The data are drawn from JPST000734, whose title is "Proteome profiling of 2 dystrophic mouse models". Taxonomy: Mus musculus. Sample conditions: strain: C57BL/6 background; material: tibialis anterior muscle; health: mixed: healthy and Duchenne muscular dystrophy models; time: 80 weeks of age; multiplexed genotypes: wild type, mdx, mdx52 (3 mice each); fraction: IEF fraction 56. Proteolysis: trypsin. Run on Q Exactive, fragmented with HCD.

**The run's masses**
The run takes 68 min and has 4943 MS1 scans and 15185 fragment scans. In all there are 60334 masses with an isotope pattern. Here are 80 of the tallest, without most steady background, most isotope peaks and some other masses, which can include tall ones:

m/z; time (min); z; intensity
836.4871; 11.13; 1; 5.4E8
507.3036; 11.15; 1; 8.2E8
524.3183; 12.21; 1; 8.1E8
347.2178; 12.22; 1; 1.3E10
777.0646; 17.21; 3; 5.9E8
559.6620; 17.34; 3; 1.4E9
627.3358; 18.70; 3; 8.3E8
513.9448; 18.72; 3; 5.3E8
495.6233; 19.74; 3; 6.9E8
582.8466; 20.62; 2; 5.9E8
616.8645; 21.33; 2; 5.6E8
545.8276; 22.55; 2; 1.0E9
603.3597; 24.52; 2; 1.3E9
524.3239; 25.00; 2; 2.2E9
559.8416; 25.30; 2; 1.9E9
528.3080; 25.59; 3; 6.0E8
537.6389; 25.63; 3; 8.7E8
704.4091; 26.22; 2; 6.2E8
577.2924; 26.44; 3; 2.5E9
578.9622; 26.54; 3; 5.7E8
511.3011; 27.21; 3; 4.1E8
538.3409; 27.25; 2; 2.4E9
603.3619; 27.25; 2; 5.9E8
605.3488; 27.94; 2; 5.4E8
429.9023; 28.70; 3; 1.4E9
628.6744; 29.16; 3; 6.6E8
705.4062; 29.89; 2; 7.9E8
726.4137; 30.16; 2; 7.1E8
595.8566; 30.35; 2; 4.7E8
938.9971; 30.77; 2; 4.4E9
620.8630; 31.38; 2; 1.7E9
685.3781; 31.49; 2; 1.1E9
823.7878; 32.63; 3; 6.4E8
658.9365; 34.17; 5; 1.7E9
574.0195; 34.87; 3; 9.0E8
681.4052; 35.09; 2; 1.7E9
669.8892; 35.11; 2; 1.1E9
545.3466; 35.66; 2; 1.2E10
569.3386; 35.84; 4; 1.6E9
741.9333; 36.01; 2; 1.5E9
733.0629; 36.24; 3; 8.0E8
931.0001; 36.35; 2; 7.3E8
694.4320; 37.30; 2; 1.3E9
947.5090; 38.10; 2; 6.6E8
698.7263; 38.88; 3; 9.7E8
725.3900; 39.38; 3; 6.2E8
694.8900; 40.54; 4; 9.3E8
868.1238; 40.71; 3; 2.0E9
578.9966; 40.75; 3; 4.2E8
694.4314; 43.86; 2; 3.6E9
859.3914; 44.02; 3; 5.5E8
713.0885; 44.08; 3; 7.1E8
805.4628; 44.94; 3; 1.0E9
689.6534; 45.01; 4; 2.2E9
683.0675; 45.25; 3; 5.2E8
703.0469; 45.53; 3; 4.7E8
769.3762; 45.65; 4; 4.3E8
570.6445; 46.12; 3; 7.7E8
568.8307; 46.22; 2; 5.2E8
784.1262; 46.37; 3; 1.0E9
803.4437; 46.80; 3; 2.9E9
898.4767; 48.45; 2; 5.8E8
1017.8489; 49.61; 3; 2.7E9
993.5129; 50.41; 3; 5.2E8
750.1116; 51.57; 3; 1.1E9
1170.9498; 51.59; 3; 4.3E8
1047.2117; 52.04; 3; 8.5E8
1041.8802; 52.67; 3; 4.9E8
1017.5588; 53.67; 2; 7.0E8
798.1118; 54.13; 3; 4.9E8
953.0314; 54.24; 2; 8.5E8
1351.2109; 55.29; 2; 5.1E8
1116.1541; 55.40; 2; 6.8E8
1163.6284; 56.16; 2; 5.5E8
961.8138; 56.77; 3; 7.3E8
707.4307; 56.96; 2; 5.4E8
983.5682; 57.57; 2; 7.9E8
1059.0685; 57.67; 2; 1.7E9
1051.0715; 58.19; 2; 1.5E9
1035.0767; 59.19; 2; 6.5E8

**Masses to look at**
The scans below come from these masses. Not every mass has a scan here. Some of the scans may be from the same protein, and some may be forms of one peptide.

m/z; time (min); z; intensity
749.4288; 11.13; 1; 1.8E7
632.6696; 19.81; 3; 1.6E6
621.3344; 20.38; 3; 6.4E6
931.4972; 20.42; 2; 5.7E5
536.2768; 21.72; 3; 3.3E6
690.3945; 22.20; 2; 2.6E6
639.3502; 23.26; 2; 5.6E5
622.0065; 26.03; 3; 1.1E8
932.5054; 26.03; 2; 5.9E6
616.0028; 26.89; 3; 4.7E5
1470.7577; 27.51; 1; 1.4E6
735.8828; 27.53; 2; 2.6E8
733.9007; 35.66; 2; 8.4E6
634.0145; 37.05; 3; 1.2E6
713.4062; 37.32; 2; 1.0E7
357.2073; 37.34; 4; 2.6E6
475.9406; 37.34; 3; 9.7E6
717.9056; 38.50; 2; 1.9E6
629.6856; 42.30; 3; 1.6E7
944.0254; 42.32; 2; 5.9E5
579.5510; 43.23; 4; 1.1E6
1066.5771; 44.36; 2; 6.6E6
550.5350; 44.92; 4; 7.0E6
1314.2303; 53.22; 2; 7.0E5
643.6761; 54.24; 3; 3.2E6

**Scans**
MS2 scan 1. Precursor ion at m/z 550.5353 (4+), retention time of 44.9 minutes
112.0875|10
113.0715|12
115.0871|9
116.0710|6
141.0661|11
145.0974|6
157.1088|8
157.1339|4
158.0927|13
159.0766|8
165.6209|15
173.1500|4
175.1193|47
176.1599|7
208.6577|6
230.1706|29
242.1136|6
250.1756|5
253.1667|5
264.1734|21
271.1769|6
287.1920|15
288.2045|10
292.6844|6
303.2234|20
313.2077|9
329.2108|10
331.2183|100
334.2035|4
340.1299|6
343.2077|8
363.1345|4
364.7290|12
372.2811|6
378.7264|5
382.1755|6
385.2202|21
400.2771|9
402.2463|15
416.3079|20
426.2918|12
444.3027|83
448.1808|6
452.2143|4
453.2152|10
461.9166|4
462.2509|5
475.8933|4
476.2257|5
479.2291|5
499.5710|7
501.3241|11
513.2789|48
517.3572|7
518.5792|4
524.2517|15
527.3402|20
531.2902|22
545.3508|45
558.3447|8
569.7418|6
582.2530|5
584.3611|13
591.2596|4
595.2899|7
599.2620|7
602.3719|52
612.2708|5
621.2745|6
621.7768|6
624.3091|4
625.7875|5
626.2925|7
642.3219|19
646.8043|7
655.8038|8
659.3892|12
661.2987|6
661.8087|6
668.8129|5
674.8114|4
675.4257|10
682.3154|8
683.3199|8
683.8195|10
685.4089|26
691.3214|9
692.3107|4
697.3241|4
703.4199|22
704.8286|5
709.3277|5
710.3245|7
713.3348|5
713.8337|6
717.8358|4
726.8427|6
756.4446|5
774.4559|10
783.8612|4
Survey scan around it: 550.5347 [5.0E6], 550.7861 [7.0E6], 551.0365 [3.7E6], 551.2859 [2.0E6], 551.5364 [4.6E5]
Peak annotations:
- 175.1193: y1 +R
- 288.2045: y2 +L
- 402.2463: y3 +N
- 531.2902: y4 +E
- 621.2745: y10++
- 713.3348: y12++ +AL
- 331.2183: b1 +(+229.16)-T
- 444.3027: b2 +L
- 545.3508: b3 +T
- 602.3719: b4 +G
- 703.4199: b5 +T
- 774.4559: b6 +A
- 157.1088: y1-H2O
- 158.0927: y1-NH3
- 271.1769: y2-NH3
- 385.2202: y3-NH3
- 513.2789: y4-H2O
- 448.1808: y7-H2O++
- 612.2708: y10-H2O++
- 668.8129: y11-H2O++
- 704.8286: y12-NH3++
- 426.2918: b2-H2O
- 527.3402: b3-H2O
- 584.3611: b4-H2O
- 685.4089: b5-H2O
- 756.4446: b6-H2O
- 303.2234: a1
- 416.3079: a2
- 517.3572: a3
- 675.4257: a5
- 141.0661: int TG-H2O
- 159.0766: int TG
- 112.0875: immonium R-NH3
- 230.1706: whole tag
- 621.7768: y10++ isotope
- 713.8337: y12++ isotope
Sequences that fit:
1. (+229.16)-TLTGTAALTVQSQEENLR with a calcium ion in place of two protons (+37.947 Da); the site is not settled (good, 90%)
Source protein: Leukotriene A-4 hydrolase (Lta4h, P24527)

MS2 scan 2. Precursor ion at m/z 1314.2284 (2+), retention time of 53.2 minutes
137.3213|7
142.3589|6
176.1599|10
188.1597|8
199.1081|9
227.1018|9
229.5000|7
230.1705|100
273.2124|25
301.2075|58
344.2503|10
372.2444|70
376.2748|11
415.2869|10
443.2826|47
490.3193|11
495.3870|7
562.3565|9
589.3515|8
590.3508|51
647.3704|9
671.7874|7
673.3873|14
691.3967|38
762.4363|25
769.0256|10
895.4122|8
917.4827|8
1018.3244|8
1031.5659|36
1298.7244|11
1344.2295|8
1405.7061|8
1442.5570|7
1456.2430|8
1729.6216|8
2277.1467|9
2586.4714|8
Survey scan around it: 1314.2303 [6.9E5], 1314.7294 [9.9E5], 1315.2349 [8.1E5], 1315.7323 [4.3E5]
Peak annotations:
- 376.2748: y1 +K(+229.16)
- 490.3193: y2 +N
- 1031.5659: y7
- 1298.7244: y10 +PAV
- 301.2075: b1 +(+229.16)-A
- 372.2444: b2 +A
- 443.2826: b3 +A
- 590.3508: b4 +F
- 691.3967: b5 +T
- 762.4363: b6 +A
- 917.4827: y6-NH3
- 673.3873: b5-H2O
- 273.2124: a1
- 344.2503: a2
- 415.2869: a3
- 562.3565: a4
- 199.1081: int PT
- 227.1018: int PE
- 230.1705: whole tag
Sequences that fit:
1. (+229.16)-AAAFTAPEVEIPAVPTNQTNK(+229.16) (firm, 99%)
Source protein: Myosin XVIIIb (Myo18b, E9PV66)

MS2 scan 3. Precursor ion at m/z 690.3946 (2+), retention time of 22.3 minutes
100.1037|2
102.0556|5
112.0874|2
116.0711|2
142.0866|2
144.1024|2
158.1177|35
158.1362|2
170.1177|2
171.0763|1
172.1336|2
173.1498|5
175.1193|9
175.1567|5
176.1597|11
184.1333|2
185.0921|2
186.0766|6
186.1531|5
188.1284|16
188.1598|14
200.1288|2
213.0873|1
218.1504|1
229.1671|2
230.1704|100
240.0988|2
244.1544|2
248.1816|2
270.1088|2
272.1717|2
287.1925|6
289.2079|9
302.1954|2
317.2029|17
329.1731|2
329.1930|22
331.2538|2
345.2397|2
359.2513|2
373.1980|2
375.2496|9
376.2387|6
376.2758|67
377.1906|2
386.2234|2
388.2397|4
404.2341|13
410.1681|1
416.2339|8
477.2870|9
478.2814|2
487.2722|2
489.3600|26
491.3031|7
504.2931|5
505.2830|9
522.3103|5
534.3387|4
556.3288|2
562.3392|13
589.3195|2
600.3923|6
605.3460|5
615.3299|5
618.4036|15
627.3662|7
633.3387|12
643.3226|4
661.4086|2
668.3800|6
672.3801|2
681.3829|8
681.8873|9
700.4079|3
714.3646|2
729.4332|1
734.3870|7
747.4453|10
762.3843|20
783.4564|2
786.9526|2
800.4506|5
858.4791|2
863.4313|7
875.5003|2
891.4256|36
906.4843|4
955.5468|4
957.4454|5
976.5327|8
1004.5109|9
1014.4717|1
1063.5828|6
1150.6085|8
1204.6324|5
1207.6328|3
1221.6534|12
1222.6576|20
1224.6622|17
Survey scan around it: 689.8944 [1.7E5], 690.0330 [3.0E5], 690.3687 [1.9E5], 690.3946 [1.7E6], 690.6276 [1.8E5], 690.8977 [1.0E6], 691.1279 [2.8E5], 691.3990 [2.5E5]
Peak annotations:
- 376.2758: y1 +K(+229.16)
- 489.3600: y2 +I
- 618.4036: y3 +E
- 747.4453: y4 +E
- 875.5003: y5 +Q
- 1063.5828: y7 +ST
- 317.2029: b1 +(+229.16)-S
- 404.2341: b2 +S
- 505.2830: b3 +T
- 633.3387: b4 +Q
- 762.3843: b5 +E
- 891.4256: b6 +E
- 1004.5109: b7 +I
- 359.2513: y1-NH3
- 600.3923: y3-H2O
- 729.4332: y4-H2O
- 858.4791: y5-NH3
- 386.2234: b2-H2O
- 487.2722: b3-H2O
- 615.3299: b4-H2O
- 289.2079: a1
- 376.2387: a2
- 477.2870: a3
- 605.3460: a4
- 734.3870: a5
- 863.4313: a6
- 681.3829: prec-H2O++
- 102.0556: immonium E
- 230.1704: whole tag
- 681.8873: prec-H2O++ isotope
Sequences that fit:
1. (+229.16)-SSTQEEIK(+229.16) (firm, 99%)
Source protein: Cofilin-2 (Cfl2, P45591)

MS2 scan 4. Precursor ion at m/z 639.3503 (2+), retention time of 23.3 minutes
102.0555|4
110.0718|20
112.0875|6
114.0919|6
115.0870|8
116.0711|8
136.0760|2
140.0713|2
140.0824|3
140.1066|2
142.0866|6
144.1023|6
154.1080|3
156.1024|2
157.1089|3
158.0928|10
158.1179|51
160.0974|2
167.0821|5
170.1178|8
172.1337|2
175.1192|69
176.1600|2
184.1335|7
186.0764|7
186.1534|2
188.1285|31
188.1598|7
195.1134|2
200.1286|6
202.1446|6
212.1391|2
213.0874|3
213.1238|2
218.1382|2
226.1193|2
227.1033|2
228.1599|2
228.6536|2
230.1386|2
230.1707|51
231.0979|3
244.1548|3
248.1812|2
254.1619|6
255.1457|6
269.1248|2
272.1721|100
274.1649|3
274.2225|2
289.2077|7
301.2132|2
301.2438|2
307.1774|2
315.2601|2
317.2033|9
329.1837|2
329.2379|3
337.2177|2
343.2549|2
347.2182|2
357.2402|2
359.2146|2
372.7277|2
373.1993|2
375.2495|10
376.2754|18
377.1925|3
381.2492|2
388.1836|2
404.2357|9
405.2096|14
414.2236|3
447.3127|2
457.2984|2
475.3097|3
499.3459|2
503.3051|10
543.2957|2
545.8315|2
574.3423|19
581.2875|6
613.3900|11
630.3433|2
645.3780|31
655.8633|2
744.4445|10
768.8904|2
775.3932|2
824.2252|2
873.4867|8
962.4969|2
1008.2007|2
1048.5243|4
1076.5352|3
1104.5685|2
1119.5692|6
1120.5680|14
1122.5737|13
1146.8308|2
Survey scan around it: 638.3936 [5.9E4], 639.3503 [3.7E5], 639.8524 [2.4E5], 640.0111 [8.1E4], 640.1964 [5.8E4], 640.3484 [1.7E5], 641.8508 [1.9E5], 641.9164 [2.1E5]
Peak annotations:
- 175.1192: y1 +R
- 405.2096: y3 +TE
- 775.3932: y7
- 317.2033: b1 +(+229.16)-S
- 404.2357: b2 +S
- 503.3051: b3 +V
- 574.3423: b4 +A
- 645.3780: b5 +A
- 744.4445: b6 +V
- 873.4867: b7 +E
- 157.1089: y1-H2O
- 158.0928: y1-NH3
- 388.1836: y3-NH3
- 289.2077: a1
- 475.3097: a3
- 630.3433: prec-H2O++
- 329.1837: int SVAA
- 102.0555: immonium E
- 112.0875: immonium R-NH3
- 230.1707: whole tag
Sequences that fit:
1. (+229.16)-SSVAAVETER (firm, 99%)
Source protein: Uncharacterized protein KIAA0232 (Kiaa0232, Q80U59)

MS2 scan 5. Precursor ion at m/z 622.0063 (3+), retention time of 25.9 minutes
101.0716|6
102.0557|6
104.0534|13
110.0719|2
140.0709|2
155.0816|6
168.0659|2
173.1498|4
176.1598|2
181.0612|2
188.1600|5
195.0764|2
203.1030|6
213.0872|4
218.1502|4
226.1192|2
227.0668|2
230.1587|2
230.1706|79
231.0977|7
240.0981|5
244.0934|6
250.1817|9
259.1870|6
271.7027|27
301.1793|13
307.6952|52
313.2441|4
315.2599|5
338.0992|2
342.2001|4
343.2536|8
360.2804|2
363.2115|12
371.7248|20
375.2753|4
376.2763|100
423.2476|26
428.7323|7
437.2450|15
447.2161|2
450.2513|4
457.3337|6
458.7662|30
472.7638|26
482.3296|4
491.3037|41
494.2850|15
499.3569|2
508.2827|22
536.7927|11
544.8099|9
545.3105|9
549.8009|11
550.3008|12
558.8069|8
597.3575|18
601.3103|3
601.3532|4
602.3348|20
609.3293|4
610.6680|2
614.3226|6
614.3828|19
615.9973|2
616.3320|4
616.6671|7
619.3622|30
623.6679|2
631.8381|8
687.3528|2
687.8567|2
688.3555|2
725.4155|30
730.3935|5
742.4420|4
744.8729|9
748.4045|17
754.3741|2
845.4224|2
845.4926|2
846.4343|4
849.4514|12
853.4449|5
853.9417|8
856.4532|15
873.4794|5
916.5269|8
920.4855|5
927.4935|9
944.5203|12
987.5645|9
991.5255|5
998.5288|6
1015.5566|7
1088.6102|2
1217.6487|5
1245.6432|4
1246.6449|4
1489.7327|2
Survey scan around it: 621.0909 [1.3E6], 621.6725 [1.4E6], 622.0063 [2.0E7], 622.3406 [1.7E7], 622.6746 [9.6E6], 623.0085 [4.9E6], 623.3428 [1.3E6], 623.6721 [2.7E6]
Peak annotations:
- 376.2763: y1 +K(+229.16)
- 491.3037: y2 +D
- 619.3622: y3 +Q
- 748.4045: y4 +E
- 849.4514: y5 +T
- 920.4855: y6 +A
- 991.5255: y7 +A
- 343.2536: b1 +(+229.16)-I
- 499.3569: b2 +R
- 250.1817: b2++
- 614.3828: b3 +D
- 307.6952: b3++
- 742.4420: b4 +Q
- 371.7248: b4++
- 873.4794: b5 +M
- 437.2450: b5++
- 944.5203: b6 +A
- 472.7638: b6++
- 1015.5566: b7 +A
- 508.2827: b7++
- 558.8069: b8++ +T
- 1245.6432: b9 +E
- 687.3528: b10++ +Q
- 744.8729: b11++ +D
- 601.3532: y3-H2O
- 602.3348: y3-NH3
- 301.1793: y3-H2O++
- 730.3935: y4-H2O
- 482.3296: b2-NH3
- 597.3575: b3-NH3
- 725.4155: b4-NH3
- 363.2115: b4-NH3++
- 856.4532: b5-NH3
- 428.7323: b5-NH3++
- 927.4935: b6-NH3
- 998.5288: b7-NH3
- 549.8009: b8-H2O++
- 614.3226: b9-H2O++
- 315.2599: a1
- 845.4926: a5
- 916.5269: a6
- 987.5645: a7
- 1217.6487: a9
- 615.9973: prec-H2O+++
- 616.3320: prec-NH3+++
- 203.1030: int TE-CO
- 213.0872: int TE-H2O
- 231.0977: int TE
- 244.0934: int DQ
- 101.0716: immonium Q
- 102.0557: immonium E
- 104.0534: immonium M
- 230.1706: whole tag
- 550.3008: b8-H2O++ isotope
- 616.6671: prec-NH3+++ isotope
- 687.8567: b10++ isotope
- 688.3555: b10++ 2nd isotope
- 1246.6449: b9 isotope
Sequences that fit:
1. (+229.16)-IRDQMAATEQDK(+229.16) (firm, 99%)
Source protein: Sarcoplasmic/endoplasmic reticulum calcium ATPase 1 (Atp2a1, Q8R429)

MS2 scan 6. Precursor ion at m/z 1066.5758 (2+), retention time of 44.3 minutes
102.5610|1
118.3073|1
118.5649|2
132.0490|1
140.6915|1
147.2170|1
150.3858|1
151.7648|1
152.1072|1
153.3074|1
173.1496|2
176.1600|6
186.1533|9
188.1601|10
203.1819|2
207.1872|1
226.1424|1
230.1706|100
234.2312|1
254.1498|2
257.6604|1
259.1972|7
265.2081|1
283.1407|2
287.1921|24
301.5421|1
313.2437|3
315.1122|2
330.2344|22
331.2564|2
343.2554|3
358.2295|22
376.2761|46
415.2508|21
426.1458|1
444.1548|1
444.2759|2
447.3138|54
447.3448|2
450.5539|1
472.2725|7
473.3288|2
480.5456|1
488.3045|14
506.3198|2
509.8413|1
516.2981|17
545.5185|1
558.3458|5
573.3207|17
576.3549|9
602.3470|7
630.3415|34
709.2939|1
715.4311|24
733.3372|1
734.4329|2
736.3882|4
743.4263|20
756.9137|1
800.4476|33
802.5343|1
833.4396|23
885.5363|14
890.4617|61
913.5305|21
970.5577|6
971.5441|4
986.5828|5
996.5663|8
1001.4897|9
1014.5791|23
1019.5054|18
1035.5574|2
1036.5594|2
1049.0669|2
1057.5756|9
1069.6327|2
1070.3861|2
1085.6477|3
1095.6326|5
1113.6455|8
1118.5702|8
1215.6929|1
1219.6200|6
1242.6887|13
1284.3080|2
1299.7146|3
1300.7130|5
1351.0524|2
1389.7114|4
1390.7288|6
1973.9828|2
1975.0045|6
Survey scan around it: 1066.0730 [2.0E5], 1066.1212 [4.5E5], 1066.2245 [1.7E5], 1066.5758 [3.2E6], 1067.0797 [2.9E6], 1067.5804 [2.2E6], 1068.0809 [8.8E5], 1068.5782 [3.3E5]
Peak annotations:
- 376.2761: y1 +K(+229.16)
- 447.3138: y2 +A
- 576.3549: y3 +E
- 736.3882: y4 +C(+57.02)
- 833.4396: y5 +P
- 890.4617: y6 +G
- 1019.5054: y7 +E
- 1118.5702: y8 +V
- 1219.6200: y9 +T
- 287.1921: b1 +(+229.16)-G
- 358.2295: b2 +A
- 415.2508: b3 +G
- 516.2981: b4 +T
- 573.3207: b5 +G
- 630.3415: b6 +G
- 743.4263: b7 +L
- 800.4476: b8 +G
- 913.5305: b9 +L
- 1014.5791: b10 +T
- 1113.6455: b11 +V
- 1242.6887: b12 +E
- 1299.7146: b13 +G
- 558.3458: y3-H2O
- 1001.4897: y7-H2O
- 996.5663: b10-H2O
- 1095.6326: b11-H2O
- 259.1972: a1
- 330.2344: a2
- 488.3045: a4
- 602.3470: a6
- 715.4311: a7
- 885.5363: a9
- 986.5828: a10
- 1085.6477: a11
- 1057.5756: prec-H2O++
- 315.1122: int GPC(+57.02)
- 444.1548: int EGPC(+57.02)
- 230.1706: whole tag
Sequences that fit:
1. (+229.16)-GAGTGGLGLTVEGPC(+57.02)EAK(+229.16) (firm, 99%)
Source protein: Filamin-C (Flnc, Q8VHX6) (or a close relative)

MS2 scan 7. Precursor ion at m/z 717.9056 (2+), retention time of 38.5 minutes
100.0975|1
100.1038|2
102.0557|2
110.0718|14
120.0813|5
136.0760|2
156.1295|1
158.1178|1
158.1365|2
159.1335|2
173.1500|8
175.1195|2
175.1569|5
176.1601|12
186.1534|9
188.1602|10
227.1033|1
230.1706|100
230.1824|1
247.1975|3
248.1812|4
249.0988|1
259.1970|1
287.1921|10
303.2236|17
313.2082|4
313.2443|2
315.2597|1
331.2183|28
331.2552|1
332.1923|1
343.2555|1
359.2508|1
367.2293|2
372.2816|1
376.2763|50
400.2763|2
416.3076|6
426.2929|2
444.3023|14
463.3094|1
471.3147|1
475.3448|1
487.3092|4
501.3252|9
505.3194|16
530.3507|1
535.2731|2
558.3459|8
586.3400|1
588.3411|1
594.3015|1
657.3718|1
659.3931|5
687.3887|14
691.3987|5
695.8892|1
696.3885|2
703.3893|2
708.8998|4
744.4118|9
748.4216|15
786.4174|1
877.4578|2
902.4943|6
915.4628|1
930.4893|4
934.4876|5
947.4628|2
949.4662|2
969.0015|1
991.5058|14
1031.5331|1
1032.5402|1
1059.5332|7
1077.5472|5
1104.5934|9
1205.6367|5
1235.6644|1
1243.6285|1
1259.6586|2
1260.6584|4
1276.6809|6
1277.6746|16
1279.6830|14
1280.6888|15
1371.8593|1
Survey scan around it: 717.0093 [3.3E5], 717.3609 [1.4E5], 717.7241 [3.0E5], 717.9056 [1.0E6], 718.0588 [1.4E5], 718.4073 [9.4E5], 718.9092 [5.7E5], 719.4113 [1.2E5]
Peak annotations:
- 376.2763: y1 +K(+229.16)
- 505.3194: y2 +E
- 691.3987: y3 +W
- 748.4216: y4 +G
- 877.4578: y5 +E
- 934.4876: y6 +G
- 991.5058: y7 +G
- 1104.5934: y8 +L
- 331.2183: b1 +(+229.16)-T
- 444.3023: b2 +L
- 501.3252: b3 +G
- 558.3459: b4 +G
- 687.3887: b5 +E
- 744.4118: b6 +G
- 930.4893: b7 +W
- 1059.5332: b8 +E
- 359.2508: y1-NH3
- 487.3092: y2-H2O
- 426.2929: b2-H2O
- 303.2236: a1
- 416.3076: a2
- 530.3507: a4
- 659.3931: a5
- 902.4943: a7
- 1031.5331: a8
- 708.8998: prec-H2O++
- 102.0557: immonium E
- 230.1706: whole tag
- 1032.5402: a8 isotope
Sequences that fit:
1. (+229.16)-TLGGEGWEK(+229.16) (firm, 99%)
Source protein: FAD synthase (Flad1, Q8R123)

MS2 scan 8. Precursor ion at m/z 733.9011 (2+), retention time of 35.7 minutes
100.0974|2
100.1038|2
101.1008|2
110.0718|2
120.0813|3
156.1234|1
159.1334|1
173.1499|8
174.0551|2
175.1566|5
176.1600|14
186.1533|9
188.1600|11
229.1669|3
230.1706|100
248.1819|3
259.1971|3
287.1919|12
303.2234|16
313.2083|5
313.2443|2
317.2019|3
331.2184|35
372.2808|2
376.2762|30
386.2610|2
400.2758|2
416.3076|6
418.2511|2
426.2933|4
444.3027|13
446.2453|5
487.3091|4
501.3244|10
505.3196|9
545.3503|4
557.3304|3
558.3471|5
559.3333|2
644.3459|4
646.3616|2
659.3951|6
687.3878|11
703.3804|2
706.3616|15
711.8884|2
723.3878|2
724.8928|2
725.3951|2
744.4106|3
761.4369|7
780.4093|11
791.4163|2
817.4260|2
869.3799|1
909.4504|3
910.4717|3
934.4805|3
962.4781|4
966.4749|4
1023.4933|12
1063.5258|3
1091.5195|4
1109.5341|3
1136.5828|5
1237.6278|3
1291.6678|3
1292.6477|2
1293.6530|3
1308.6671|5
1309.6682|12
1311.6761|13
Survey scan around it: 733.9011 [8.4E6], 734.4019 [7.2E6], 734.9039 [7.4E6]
Compared with scan 7, this peptide measures about 31.99 Da heavier. The peaks in common include that scan's b1, b2, b3, b4, b5, b6, y1 and y2. Shifted by that mass: scan 7's b7 to 962.4781, b8 to 1091.5195, y3 to 723.3878, y4 to 780.4093, y5 to 909.4504.
Peak annotations:
- 376.2762: y1 +K(+229.16)
- 505.3196: y2 +E
- 723.3878: y3 +W(+31.99)
- 780.4093: y4 +G
- 909.4504: y5 +E
- 966.4749: y6 +G
- 1023.4933: y7 +G
- 1136.5828: y8 +L
- 331.2184: b1 +(+229.16)-T
- 444.3027: b2 +L
- 501.3244: b3 +G
- 558.3471: b4 +G
- 687.3878: b5 +E
- 744.4106: b6 +G
- 962.4781: b7 +W(+31.99)
- 1091.5195: b8 +E
- 487.3091: y2-H2O
- 706.3616: y3-NH3
- 426.2933: b2-H2O
- 303.2234: a1
- 416.3076: a2
- 659.3951: a5
- 934.4805: a7
- 1063.5258: a8
- 724.8928: prec-H2O++
- 230.1706: whole tag
- 725.3951: prec-H2O++ isotope
Sequences that fit:
1. (+229.16)-TLGGEGW(+31.99)EK(+229.16) (good, 90%)
Source protein: FAD synthase (Flad1, Q8R123)

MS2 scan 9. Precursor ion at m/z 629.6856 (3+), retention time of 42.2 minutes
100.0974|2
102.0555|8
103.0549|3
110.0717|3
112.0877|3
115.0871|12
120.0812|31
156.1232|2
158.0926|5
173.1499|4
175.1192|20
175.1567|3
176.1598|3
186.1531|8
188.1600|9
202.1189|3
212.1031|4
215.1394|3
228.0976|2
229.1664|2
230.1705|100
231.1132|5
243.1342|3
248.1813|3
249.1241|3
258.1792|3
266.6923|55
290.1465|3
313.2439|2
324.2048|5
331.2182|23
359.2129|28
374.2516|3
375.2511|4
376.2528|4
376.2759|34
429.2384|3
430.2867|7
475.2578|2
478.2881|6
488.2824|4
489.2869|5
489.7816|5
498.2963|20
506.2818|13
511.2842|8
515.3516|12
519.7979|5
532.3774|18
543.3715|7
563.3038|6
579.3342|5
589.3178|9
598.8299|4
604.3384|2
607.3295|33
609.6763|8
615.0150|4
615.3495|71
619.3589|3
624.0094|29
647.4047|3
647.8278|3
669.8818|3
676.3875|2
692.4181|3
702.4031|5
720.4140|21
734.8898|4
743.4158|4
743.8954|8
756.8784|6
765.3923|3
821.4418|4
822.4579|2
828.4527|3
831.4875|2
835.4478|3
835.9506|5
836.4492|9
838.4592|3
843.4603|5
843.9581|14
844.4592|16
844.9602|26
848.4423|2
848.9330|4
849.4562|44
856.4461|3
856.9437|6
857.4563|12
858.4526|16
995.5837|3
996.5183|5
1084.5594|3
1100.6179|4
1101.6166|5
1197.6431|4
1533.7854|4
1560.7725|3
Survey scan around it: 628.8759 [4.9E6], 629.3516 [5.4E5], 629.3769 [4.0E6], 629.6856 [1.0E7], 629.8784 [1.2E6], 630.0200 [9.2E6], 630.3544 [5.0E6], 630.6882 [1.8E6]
Peak annotations:
- 376.2759: y1 +K(+229.16)
- 532.3774: y2 +R
- 266.6923: y2++
- 647.4047: y3 +D
- 324.2048: y3++
- 359.2129: b1 +(+229.16)-E
- 506.2818: b2 +F
- 607.3295: b3 +T
- 720.4140: b4 +L
- 849.4562: b5 +E
- 996.5183: b6 +F
- 515.3516: y2-NH3
- 258.1792: y2-NH3++
- 589.3178: b3-H2O
- 702.4031: b4-H2O
- 331.2182: a1
- 478.2881: a2
- 579.3342: a3
- 692.4181: a4
- 102.0555: immonium E
- 112.0877: immonium R-NH3
- 120.0812: immonium F
- 230.1705: whole tag
Sequences that fit:
1. (+229.16)-EFTLEFSRDRK(+229.16) as its M+1 isotope (good, 90%)
Source protein: Sarcoplasmic/endoplasmic reticulum calcium ATPase 1 (Atp2a1, Q8R429) (or a close relative)

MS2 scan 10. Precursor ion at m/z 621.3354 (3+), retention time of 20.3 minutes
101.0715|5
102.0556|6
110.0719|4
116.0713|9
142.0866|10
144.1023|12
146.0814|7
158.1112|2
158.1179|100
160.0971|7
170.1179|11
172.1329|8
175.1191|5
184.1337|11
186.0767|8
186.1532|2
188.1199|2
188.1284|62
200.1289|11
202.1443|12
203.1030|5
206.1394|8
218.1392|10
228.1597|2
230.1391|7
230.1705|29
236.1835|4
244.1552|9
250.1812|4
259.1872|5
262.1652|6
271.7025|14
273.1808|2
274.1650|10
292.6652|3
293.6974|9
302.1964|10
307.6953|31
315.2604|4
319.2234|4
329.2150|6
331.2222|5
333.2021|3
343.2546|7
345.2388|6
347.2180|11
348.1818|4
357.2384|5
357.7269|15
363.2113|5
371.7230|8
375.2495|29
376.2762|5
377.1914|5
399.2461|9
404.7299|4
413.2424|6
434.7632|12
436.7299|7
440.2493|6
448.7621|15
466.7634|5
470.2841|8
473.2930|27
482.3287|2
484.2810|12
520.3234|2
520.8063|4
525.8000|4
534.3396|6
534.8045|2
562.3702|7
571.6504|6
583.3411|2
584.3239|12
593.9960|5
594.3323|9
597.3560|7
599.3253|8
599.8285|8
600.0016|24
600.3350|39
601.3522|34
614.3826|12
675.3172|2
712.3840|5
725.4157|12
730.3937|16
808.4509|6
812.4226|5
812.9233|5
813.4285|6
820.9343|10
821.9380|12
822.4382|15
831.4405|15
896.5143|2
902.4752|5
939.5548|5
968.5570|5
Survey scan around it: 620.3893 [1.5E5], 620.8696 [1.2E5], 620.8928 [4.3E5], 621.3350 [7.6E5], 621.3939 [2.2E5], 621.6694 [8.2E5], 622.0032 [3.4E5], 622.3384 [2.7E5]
Against scan 5, the neutral mass is about 2.01 Da lighter. Recurring here: that scan's b1, b2++, b3, b3++, b4++ and y1.
Peak annotations:
- 376.2762: y1 +K(+229.16)
- 473.2930: y2 +D(-18.01)
- 601.3522: y3 +Q
- 730.3937: y4 +E
- 831.4405: y5 +T
- 902.4752: y6 +A
- 343.2546: b1 +(+229.16)-I
- 250.1812: b2++ +R
- 614.3826: b3 +D
- 307.6953: b3++
- 371.7230: b4++ +Q
- 583.3411: y3-H2O
- 584.3239: y3-NH3
- 292.6652: y3-NH3++
- 712.3840: y4-H2O
- 813.4285: y5-H2O
- 482.3287: b2-NH3
- 597.3560: b3-NH3
- 725.4157: b4-NH3
- 363.2113: b4-NH3++
- 436.7299: b5-NH3++
- 896.5143: b6-CH4SO
- 315.2604: a1
- 600.0016: prec-CH4SO+++
- 101.0715: immonium Q
- 102.0556: immonium E
- 230.1705: whole tag
- 600.3350: prec-CH4SO+++ isotope
Sequences that fit:
1. (+229.16)-IRDQM(+15.99)AATEQD(-18.01)K(+229.16) (good, 90%)
Source protein: Sarcoplasmic/endoplasmic reticulum calcium ATPase 1 (Atp2a1, Q8R429)

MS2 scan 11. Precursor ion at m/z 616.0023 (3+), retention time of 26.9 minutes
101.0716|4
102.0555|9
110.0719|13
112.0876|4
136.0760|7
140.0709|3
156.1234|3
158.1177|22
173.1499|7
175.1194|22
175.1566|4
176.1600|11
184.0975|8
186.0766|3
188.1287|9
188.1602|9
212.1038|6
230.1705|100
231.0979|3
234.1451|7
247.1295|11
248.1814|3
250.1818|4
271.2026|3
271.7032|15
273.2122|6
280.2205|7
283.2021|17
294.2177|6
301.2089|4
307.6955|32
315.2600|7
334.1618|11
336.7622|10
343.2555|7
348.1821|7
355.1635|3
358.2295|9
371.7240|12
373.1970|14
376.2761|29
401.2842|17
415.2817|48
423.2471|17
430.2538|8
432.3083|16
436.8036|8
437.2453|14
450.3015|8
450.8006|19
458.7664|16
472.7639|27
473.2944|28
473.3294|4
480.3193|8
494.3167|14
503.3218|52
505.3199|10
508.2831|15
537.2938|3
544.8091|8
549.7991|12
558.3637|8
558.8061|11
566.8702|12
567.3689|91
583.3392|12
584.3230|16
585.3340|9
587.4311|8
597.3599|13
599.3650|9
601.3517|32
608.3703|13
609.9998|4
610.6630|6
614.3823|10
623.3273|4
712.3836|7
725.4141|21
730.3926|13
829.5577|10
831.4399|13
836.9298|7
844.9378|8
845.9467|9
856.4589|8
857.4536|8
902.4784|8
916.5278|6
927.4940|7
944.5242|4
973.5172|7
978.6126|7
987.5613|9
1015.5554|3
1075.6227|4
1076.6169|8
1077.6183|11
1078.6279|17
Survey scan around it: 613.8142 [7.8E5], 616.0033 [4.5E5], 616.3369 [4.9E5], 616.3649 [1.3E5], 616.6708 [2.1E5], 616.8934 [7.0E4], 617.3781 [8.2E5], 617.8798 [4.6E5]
Compared with scan 10, the neutral mass is about 16.00 Da lighter. Recurring here: that scan's b3++, b4++, y1, y2, y3, y4, y5 and y6.
Peak annotations:
- 376.2761: y1 +K(+229.16)
- 473.2944: y2 +D(-18.01)
- 601.3517: y3 +Q
- 730.3926: y4 +E
- 831.4399: y5 +T
- 902.4784: y6 +A
- 973.5172: y7 +A
- 343.2555: b1 +(+229.16)-I
- 250.1818: b2++ +R
- 614.3823: b3 +D
- 307.6955: b3++
- 371.7240: b4++ +Q
- 437.2453: b5++ +M
- 944.5242: b6 +A
- 472.7639: b6++
- 1015.5554: b7 +A
- 508.2831: b7++
- 558.8061: b8++ +T
- 623.3273: b9++ +E
- 583.3392: y3-H2O
- 584.3230: y3-NH3
- 712.3836: y4-H2O
- 597.3599: b3-NH3
- 725.4141: b4-NH3
- 856.4589: b5-NH3
- 927.4940: b6-NH3
- 549.7991: b8-H2O++
- 315.2600: a1
- 916.5278: a6
- 987.5613: a7
- 609.9998: prec-H2O+++
- 101.0716: immonium Q
- 102.0555: immonium E
- 112.0876: immonium R-NH3
- 230.1705: whole tag
Sequences that fit:
1. (+229.16)-IRDQMAATEQD(-18.01)K(+229.16) (good, 90%)
Source protein: Sarcoplasmic/endoplasmic reticulum calcium ATPase 1 (Atp2a1, Q8R429)

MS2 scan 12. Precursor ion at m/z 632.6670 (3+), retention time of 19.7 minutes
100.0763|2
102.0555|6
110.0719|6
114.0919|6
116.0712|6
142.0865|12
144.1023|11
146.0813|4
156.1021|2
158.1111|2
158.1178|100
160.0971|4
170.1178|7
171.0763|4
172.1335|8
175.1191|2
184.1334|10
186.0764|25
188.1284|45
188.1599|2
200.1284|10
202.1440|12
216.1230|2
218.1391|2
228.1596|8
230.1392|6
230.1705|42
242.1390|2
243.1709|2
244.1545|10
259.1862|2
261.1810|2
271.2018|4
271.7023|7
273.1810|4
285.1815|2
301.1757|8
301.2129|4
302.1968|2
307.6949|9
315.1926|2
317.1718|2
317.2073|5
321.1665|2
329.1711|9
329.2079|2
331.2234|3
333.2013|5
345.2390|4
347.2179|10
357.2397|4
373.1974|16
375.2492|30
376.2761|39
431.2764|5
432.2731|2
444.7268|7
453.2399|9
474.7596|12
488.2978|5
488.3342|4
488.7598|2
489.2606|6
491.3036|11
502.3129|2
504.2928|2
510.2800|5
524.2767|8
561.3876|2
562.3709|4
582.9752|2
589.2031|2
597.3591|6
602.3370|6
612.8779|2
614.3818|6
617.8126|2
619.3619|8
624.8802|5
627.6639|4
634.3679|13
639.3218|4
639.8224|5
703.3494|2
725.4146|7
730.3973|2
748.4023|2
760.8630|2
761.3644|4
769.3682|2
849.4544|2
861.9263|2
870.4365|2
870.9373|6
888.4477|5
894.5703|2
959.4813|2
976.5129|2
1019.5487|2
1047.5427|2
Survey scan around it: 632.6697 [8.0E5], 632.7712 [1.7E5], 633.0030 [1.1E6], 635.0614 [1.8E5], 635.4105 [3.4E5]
Relative to scan 5, this peptide measures about 31.98 Da heavier. Recurring here: that scan's b3, b3++, y1, y2, y3, y4 and y5. Shifted by that mass, divided by the ion's charge: scan 5's b5++ to 453.2399, b6 to 976.5129, b6++ to 488.7598, b7 to 1047.5427, b7++ to 524.2767.
Peak annotations:
- 376.2761: y1 +K(+229.16)
- 491.3036: y2 +D
- 619.3619: y3 +Q
- 748.4023: y4 +E
- 849.4544: y5 +T
- 614.3818: b3 +(+229.16)-IRD
- 307.6949: b3++
- 453.2399: b5++ +QM(+31.99)
- 976.5129: b6 +A
- 488.7598: b6++
- 1047.5427: b7 +A
- 524.2767: b7++
- 639.3218: b9++ +TE
- 703.3494: b10++ +Q
- 760.8630: b11++ +D
- 602.3370: y3-NH3
- 301.1757: y3-H2O++
- 730.3973: y4-H2O
- 597.3591: b3-NH3
- 725.4146: b4-NH3
- 888.4477: b5-NH3
- 444.7268: b5-NH3++
- 959.4813: b6-NH3
- 1019.5487: a7
- 102.0555: immonium E
- 230.1705: whole tag
- 639.8224: b9++ isotope
Sequences that fit:
1. (+229.16)-IRDQM(+31.99)AATEQDK(+229.16) (good, 90%)
Source protein: Sarcoplasmic/endoplasmic reticulum calcium ATPase 1 (Atp2a1, Q8R429)

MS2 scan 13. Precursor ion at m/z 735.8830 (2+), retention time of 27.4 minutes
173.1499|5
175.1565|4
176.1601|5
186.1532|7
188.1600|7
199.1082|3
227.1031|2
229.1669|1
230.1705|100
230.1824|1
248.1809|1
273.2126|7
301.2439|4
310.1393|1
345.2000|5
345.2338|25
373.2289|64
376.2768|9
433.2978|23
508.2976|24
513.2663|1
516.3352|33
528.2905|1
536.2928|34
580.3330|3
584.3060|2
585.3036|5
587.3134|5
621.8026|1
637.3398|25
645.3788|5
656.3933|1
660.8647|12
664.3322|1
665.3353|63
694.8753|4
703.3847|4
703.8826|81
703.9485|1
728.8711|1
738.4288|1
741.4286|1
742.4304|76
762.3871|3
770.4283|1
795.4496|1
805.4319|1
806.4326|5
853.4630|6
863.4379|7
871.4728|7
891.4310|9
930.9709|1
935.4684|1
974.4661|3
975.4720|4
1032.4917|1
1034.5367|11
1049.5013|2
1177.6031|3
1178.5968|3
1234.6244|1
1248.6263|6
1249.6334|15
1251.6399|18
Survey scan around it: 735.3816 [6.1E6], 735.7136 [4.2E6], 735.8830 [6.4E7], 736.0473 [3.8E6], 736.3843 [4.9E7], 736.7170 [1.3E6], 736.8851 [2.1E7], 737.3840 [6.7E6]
Peak annotations:
- 376.2768: y1 +K(+229.16)
- 433.2978: y2 +G
- 580.3330: y3 +M(+15.99)
- 806.4326: y5 +PE
- 935.4684: y6 +E
- 373.2289: b1 +(+229.16)-E(+14.02)
- 536.2928: b2 +Y
- 665.3353: b3 +E
- 762.3871: b4 +P
- 891.4310: b5 +E
- 516.3352: y3-CH4SO
- 645.3788: y4-CH4SO
- 742.4304: y5-CH4SO
- 871.4728: y6-CH4SO
- 1034.5367: y7-CH4SO
- 974.4661: b6-CH4SO
- 345.2338: a1
- 508.2976: a2
- 637.3398: a3
- 863.4379: a5
- 703.8826: prec-CH4SO++
- 230.1705: whole tag
- 975.4720: b6-CH4SO isotope
Sequences that fit:
1. (+229.16)-E(+14.02)YEPEM(+15.99)GK(+229.16) (good, 90%)
Source protein: Sarcoplasmic/endoplasmic reticulum calcium ATPase 1 (Atp2a1, Q8R429) (or a close relative)

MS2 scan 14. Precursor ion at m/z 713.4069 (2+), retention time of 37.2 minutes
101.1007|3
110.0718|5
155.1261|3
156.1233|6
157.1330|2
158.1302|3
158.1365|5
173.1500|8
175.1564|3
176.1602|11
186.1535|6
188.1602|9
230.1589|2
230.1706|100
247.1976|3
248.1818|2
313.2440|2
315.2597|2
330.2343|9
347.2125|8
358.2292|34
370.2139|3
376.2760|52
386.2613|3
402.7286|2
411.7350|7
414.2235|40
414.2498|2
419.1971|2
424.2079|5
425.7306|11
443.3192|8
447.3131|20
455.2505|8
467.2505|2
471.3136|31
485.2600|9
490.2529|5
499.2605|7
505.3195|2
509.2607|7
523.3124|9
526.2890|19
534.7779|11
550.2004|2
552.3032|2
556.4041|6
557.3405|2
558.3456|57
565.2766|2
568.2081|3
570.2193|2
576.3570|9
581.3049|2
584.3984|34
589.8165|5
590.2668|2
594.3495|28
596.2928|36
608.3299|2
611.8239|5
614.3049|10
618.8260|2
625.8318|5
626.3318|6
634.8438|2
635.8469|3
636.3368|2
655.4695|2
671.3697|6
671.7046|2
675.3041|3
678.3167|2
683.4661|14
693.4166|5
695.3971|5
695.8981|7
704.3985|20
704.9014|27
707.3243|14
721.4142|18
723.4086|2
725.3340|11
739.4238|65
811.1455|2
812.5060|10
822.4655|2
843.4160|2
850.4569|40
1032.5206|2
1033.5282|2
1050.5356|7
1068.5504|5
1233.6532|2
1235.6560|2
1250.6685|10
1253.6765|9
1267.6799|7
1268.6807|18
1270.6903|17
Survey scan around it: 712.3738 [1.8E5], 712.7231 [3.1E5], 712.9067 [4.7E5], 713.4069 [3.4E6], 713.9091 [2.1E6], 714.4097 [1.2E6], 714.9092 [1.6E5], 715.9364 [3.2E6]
Peak annotations:
- 376.2760: y1 +K(+229.16)
- 447.3131: y2 +A
- 576.3570: y3 +E
- 358.2292: b1 +(+229.16)-Q
- 471.3136: b2 +I
- 584.3984: b3 +I
- 683.4661: b4 +V
- 850.4569: b5 +E(+37.95)
- 1050.5356: b7 +EA
- 558.3456: y3-H2O
- 725.3340: y4-H2O
- 1032.5206: b7-H2O
- 330.2343: a1
- 443.3192: a2
- 556.4041: a3
- 655.4695: a4
- 822.4655: a5
- 704.3985: prec-H2O++
- 230.1706: whole tag
- 704.9014: prec-H2O++ isotope
- 1033.5282: b7-H2O isotope
Sequences that fit:
1. (+229.16)-QIIVEEAK(+229.16), carrying a calcium ion in place of two protons (+37.947 Da) at an undetermined site (good, 90%)
Source protein: Cofilin-2 (Cfl2, P45591)

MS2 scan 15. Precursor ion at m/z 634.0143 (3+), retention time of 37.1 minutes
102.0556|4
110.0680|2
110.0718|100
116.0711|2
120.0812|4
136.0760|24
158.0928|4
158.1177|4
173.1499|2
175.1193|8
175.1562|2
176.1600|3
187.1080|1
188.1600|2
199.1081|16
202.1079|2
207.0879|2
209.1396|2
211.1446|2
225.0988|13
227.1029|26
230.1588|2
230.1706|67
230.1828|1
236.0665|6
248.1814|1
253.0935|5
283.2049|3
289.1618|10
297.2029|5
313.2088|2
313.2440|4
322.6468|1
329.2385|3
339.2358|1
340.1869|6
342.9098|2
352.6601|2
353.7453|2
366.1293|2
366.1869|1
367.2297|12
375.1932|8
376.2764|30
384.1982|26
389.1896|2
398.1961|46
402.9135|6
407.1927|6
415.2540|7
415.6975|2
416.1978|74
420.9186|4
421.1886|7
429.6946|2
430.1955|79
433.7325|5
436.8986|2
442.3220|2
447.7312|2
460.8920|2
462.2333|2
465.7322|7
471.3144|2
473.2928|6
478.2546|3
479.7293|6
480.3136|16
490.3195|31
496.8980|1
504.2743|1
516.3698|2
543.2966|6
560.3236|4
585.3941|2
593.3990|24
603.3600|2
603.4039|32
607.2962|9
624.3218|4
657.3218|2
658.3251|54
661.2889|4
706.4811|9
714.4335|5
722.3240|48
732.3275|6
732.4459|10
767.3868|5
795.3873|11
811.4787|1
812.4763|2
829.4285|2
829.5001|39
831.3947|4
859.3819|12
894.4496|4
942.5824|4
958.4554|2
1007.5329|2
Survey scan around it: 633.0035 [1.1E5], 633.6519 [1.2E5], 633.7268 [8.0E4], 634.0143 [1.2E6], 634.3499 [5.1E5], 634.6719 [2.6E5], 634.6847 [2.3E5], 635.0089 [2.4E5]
Peak annotations:
- 376.2764: y1 +K(+229.16)
- 490.3195: y2 +N
- 603.4039: y3 +L
- 732.4459: y4 +E
- 829.5001: y5 +P
- 415.2540: y5++
- 942.5824: y6 +L
- 478.2546: b2 +(+229.16)-M(+15.99)T
- 607.2962: b3 +E
- 722.3240: b4 +D
- 859.3819: b5 +H
- 430.1955: b5++
- 958.4554: b6 +V
- 479.7293: b6++
- 473.2928: y2-NH3
- 585.3941: y3-H2O
- 714.4335: y4-H2O
- 812.4763: y5-NH3
- 543.2966: b3-CH4SO
- 658.3251: b4-CH4SO
- 795.3873: b5-CH4SO
- 421.1886: b5-H2O++
- 894.4496: b6-CH4SO
- 1007.5329: b7-CH4SO
- 199.1081: int PE-CO
- 211.1446: int LP
- 225.0988: int DH-CO
- 227.1029: int PE
- 253.0935: int DH
- 340.1869: int LPE
- 102.0556: immonium E
- 110.0718: immonium H
- 230.1706: whole tag
Sequences that fit:
1. (+229.16)-M(+15.99)TEDHVLPELNK(+229.16) (firm, 99%)
Source protein: Anaphase-promoting complex subunit 4 (Anapc4, Q91W96)

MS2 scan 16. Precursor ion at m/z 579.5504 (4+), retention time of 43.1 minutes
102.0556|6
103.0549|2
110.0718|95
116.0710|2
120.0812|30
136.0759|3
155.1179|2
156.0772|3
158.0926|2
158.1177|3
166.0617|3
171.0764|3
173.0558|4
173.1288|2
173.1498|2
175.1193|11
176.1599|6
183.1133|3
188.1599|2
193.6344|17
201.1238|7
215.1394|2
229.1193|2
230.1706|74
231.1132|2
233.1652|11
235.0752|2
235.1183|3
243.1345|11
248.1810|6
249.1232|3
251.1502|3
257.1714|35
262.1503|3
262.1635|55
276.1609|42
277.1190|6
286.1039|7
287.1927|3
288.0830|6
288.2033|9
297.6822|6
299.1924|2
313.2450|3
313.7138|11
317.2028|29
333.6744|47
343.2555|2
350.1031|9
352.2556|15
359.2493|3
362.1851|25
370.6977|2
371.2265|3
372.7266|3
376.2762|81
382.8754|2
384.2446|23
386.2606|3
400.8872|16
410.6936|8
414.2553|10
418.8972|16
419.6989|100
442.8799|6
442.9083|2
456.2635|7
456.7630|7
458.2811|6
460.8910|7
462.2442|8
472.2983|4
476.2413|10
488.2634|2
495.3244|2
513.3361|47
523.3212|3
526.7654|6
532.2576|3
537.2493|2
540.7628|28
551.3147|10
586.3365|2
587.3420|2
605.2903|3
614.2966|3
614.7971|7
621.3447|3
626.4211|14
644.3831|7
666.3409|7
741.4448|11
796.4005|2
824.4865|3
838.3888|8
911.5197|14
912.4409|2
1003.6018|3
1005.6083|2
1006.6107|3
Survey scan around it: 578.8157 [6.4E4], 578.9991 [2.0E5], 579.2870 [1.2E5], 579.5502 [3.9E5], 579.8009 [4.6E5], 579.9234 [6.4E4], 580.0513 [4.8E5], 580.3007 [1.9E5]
Peak annotations:
- 376.2762: y1 +K(+229.16)
- 513.3361: y2 +H
- 257.1714: y2++
- 626.4211: y3 +L
- 313.7138: y3++
- 741.4448: y4 +D
- 371.2265: y4++
- 488.2634: y6++ +SM(+15.99)
- 317.2028: b1 +(+229.16)-S
- 414.2553: b2 +P
- 551.3147: b3 +H
- 276.1609: b3++
- 666.3409: b4 +D
- 333.6744: b4++
- 362.1851: b5++ +G
- 838.3888: b6 +D
- 419.6989: b6++
- 476.2413: b7++ +L
- 540.7628: b8++ +E
- 614.2966: b9++ +F
- 359.2493: y1-NH3
- 495.3244: y2-H2O
- 824.4865: y5-CH4SO
- 911.5197: y6-CH4SO
- 456.2635: y6-CH4SO++
- 410.6936: b6-H2O++
- 605.2903: b9-H2O++
- 386.2606: a2
- 523.3212: a3
- 173.0558: int DG
- 173.1288: int IS-CO
- 183.1133: int IS-H2O
- 201.1238: int IS
- 215.1394: int LE-CO
- 229.1193: int DL
- 235.0752: int SM(+15.99)
- 235.1183: int PH
- 243.1345: int LE
- 249.1232: int EF-CO
- 251.1502: int LH
- 277.1190: int EF
- 288.0830: int DGD
- 350.1031: int SM(+15.99)D
- 102.0556: immonium E
- 110.0718: immonium H
- 120.0812: immonium F
- 230.1706: whole tag
- 456.7630: y6-CH4SO++ isotope
Sequences that fit:
1. (+229.16)-SPHDGDLEFISM(+15.99)DLHK(+229.16) (firm, 99%)
Source protein: Serine/threonine-protein kinase VRK3 (Vrk3, Q8K3G5)

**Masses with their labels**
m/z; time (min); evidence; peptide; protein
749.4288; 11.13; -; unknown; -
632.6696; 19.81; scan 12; (+229.16)-IRDQM(+31.99)AATEQDK(+229.16); Atp2a1
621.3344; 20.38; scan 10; (+229.16)-IRDQM(+15.99)AATEQD(-18.01)K(+229.16); Atp2a1
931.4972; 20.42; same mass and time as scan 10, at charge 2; (+229.16)-IRDQM(+15.99)AATEQD(-18.01)K(+229.16); Atp2a1
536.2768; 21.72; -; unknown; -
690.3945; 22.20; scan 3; (+229.16)-SSTQEEIK(+229.16); Cfl2
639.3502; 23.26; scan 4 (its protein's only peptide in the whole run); (+229.16)-SSVAAVETER; Kiaa0232 (rests on one peptide)
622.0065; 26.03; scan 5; (+229.16)-IRDQMAATEQDK(+229.16); Atp2a1
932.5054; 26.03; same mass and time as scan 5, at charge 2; (+229.16)-IRDQMAATEQDK(+229.16); Atp2a1
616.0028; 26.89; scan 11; (+229.16)-IRDQMAATEQD(-18.01)K(+229.16); Atp2a1
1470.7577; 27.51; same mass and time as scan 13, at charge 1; (+229.16)-E(+14.02)YEPEM(+15.99)GK(+229.16); Atp2a1 (or a close relative)
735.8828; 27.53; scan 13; (+229.16)-E(+14.02)YEPEM(+15.99)GK(+229.16); Atp2a1 (or a close relative)
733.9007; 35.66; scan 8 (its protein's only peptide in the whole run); (+229.16)-TLGGEGW(+31.99)EK(+229.16); Flad1 (rests on one peptide)
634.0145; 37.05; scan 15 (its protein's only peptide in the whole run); (+229.16)-M(+15.99)TEDHVLPELNK(+229.16); Anapc4 (rests on one peptide)
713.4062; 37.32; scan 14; (+229.16)-QIIVEEAK(+229.16) plus a calcium ion in place of two protons (+37.947 Da), site not determined; Cfl2
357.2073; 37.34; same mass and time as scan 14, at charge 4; (+229.16)-QIIVEEAK(+229.16) and a calcium ion in place of two protons (+37.947 Da), position not fixed by the fragments; Cfl2
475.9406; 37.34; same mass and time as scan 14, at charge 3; (+229.16)-QIIVEEAK(+229.16) and a calcium ion in place of two protons (+37.947 Da), position not fixed by the fragments; Cfl2
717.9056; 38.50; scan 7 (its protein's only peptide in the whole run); (+229.16)-TLGGEGWEK(+229.16); Flad1 (rests on one peptide)
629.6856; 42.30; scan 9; (+229.16)-EFTLEFSRDRK(+229.16) as its M+1 isotope; Atp2a1 (or a close relative)
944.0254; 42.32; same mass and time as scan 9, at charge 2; (+229.16)-EFTLEFSRDRK(+229.16) as its M+1 isotope; Atp2a1 (or a close relative)
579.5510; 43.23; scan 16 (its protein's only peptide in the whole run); (+229.16)-SPHDGDLEFISM(+15.99)DLHK(+229.16); Vrk3 (rests on one peptide)
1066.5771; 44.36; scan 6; (+229.16)-GAGTGGLGLTVEGPC(+57.02)EAK(+229.16); Flnc (or a close relative)
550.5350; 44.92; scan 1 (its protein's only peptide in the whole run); (+229.16)-TLTGTAALTVQSQEENLR with a calcium ion in place of two protons (+37.947 Da); the site is not settled; Lta4h (rests on one peptide)
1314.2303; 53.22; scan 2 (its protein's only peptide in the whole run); (+229.16)-AAAFTAPEVEIPAVPTNQTNK(+229.16); Myo18b (rests on one peptide)
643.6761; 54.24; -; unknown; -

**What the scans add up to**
- Scans 3 and 14: 2 peptides of Cofilin-2 (Cfl2, P45591). These scans cover residues 23-30 and 46-53 of its 166 residues.
- Scans 5, 9, 10, 11, 12 and 13: 3 peptides of Sarcoplasmic/endoplasmic reticulum calcium ATPase 1 (Atp2a1, Q8R429). These scans cover residues 121-128, 235-246 and 482-492 of its 994 residues. 2 of the peptides could also come from a close relative.